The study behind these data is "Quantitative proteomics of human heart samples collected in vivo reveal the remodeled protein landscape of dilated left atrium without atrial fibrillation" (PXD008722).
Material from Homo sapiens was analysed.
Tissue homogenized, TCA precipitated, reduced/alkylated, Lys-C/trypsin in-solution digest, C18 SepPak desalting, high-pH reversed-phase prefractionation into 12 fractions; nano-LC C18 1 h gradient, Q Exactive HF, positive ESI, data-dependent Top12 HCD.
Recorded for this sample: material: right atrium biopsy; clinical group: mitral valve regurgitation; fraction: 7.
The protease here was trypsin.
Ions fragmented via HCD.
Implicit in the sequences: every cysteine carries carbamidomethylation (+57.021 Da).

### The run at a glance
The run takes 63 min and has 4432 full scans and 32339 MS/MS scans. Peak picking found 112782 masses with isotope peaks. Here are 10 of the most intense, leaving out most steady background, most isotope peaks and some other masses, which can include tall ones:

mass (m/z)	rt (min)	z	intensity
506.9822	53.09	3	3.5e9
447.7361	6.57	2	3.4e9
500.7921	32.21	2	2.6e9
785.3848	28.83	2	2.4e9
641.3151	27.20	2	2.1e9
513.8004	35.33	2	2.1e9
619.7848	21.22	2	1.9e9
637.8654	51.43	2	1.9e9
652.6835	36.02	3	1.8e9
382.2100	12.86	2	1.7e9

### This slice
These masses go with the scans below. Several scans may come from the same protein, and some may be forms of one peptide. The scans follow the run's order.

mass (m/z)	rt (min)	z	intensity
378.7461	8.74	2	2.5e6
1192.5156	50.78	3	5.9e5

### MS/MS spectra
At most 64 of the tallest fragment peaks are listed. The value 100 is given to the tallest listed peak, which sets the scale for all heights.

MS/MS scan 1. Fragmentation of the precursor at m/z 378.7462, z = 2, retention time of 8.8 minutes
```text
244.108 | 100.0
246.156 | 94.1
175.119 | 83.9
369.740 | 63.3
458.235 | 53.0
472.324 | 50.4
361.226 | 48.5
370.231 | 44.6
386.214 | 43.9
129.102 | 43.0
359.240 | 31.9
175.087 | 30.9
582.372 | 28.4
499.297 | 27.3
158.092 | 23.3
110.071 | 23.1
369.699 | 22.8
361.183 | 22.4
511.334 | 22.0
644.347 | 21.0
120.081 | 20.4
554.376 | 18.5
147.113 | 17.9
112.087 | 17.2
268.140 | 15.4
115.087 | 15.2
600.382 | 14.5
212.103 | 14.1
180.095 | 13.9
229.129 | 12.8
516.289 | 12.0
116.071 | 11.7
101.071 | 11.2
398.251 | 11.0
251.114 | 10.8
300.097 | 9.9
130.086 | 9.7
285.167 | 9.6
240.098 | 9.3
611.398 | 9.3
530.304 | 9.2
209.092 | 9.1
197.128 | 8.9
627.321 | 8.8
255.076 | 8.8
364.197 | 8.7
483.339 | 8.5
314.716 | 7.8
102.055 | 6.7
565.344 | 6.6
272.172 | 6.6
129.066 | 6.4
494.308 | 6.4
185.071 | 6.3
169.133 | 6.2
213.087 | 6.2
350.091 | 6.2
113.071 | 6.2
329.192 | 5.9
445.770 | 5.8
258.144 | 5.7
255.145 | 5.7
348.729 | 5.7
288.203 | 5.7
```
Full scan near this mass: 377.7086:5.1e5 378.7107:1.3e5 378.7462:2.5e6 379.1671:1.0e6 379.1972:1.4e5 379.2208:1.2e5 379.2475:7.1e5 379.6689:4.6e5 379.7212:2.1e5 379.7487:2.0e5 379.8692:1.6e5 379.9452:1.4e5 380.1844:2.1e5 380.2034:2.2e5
Interpreted peaks:
ion	m/z
y1+	175.119
y2+	288.203
y3+	359.240
y6+	600.382
b4+	398.251
b6+	582.372
y1-NH3+	158.092
b6-NH3+	565.344
a6+	554.376
precursor-H2O++	369.740
precursor-NH3++	370.231
imm R-NH3	112.087
Leading candidate: RALGALR (25%) / LRGAALR (5%) / ALRGALR (5%) / GLARALR (5%) / something unlisted (60%)
From: Partitioning defective 6 homolog gamma (PARD6G, Q9BYG4), if the peptide is right

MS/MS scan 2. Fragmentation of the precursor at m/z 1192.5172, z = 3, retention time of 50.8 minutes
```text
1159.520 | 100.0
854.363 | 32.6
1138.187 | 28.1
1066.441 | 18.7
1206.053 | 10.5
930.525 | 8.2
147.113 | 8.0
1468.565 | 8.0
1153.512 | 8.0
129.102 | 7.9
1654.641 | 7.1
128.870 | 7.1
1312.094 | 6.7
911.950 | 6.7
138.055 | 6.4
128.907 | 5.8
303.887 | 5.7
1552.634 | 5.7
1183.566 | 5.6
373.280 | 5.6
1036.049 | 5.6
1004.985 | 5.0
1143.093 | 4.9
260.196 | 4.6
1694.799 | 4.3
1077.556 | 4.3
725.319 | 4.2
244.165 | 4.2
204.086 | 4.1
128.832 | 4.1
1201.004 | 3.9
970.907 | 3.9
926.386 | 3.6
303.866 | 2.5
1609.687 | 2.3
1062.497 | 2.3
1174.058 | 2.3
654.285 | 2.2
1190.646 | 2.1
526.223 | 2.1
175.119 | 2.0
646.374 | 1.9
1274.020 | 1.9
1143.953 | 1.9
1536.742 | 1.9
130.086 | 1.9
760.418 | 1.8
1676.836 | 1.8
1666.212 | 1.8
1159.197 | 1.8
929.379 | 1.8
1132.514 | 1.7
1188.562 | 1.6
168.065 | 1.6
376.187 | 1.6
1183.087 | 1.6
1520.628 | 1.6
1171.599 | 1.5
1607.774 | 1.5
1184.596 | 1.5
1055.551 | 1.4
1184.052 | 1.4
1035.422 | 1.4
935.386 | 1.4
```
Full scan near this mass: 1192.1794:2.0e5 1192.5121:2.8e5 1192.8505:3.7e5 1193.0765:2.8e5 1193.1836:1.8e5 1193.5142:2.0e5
Interpreted peaks: -
Leading candidate: no confident match

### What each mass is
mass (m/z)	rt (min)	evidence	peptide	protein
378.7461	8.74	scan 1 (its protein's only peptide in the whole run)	RALGALR (only a guess)	PARD6G, if the peptide is right (rests on one peptide)
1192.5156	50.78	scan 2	unlabelled	-